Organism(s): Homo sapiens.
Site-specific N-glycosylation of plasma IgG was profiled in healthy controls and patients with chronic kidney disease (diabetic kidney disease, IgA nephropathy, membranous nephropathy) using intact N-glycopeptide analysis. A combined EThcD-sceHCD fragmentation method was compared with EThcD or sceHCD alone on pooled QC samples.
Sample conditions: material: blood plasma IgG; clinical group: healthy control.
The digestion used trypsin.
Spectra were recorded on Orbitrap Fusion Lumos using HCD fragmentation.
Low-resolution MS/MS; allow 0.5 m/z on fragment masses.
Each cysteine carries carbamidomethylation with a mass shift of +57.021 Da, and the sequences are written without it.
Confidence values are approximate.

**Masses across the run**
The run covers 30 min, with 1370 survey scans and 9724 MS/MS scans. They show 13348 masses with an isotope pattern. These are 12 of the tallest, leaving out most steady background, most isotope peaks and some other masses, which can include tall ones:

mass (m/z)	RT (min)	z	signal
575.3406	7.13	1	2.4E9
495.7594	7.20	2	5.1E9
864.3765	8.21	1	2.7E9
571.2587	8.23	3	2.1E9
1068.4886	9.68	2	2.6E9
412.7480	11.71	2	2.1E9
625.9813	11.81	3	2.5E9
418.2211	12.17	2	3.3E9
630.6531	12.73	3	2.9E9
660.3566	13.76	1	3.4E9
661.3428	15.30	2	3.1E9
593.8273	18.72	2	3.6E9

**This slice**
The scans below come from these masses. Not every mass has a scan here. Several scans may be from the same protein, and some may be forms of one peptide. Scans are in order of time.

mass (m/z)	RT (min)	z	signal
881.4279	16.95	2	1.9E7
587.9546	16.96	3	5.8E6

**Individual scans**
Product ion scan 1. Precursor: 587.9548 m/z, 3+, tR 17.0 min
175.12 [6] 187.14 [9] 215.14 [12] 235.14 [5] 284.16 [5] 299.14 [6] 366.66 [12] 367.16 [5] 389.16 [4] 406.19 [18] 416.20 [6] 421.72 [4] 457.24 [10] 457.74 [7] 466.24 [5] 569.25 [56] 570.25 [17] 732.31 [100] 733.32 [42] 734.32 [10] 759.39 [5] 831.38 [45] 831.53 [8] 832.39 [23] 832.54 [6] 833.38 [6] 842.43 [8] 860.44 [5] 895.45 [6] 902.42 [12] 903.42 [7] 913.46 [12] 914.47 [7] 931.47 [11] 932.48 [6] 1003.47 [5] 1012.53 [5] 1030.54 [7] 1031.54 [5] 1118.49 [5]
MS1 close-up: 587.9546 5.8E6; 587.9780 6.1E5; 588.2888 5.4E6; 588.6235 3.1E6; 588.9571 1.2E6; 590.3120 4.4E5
Matches:
1) SSLRAEDTAVYYCVK | high, 99%
Source protein: Immunoglobulin heavy variable 3-64D (IGHV3-64D, A0A0J9YX35)
Assignments:
y5: 732.31
y4: 569.25
y6: 831.38
y5 iso1: 733.32
y3: 406.19
y4 iso1: 570.25
y7: 902.42
b9-H2O: 913.46
y5++: 366.66
b9: 931.47
b9-H2O++: 457.24
b8-H2O: 842.43
b9-H2O iso1: 914.47
y7 iso1: 903.42
b10: 1030.54
b9 iso1: 932.48
b2: 175.12
y9: 1118.49
b9++: 466.24
b8: 860.44
y8: 1003.47
b7: 759.39
b10-H2O: 1012.53
b10 iso1: 1031.54
y3-NH3: 389.16
b8-H2O++: 421.72

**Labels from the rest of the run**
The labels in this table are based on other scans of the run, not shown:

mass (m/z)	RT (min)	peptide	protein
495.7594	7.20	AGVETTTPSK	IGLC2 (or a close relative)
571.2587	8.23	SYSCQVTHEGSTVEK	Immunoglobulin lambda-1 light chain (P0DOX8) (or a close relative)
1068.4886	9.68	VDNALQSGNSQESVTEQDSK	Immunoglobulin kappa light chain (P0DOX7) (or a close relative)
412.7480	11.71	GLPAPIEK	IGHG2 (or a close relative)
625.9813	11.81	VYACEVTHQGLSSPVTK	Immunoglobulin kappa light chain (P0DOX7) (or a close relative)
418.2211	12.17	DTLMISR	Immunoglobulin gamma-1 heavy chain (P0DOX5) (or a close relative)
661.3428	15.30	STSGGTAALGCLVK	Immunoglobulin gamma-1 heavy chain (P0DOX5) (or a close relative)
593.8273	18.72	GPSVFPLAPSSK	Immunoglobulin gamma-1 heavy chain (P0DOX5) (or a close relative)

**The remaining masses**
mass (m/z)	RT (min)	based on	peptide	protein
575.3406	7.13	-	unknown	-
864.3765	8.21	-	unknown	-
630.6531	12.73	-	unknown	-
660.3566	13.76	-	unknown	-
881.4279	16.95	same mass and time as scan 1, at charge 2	SSLRAEDTAVYYCVK	IGHV3-64D
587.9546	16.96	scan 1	SSLRAEDTAVYYCVK	IGHV3-64D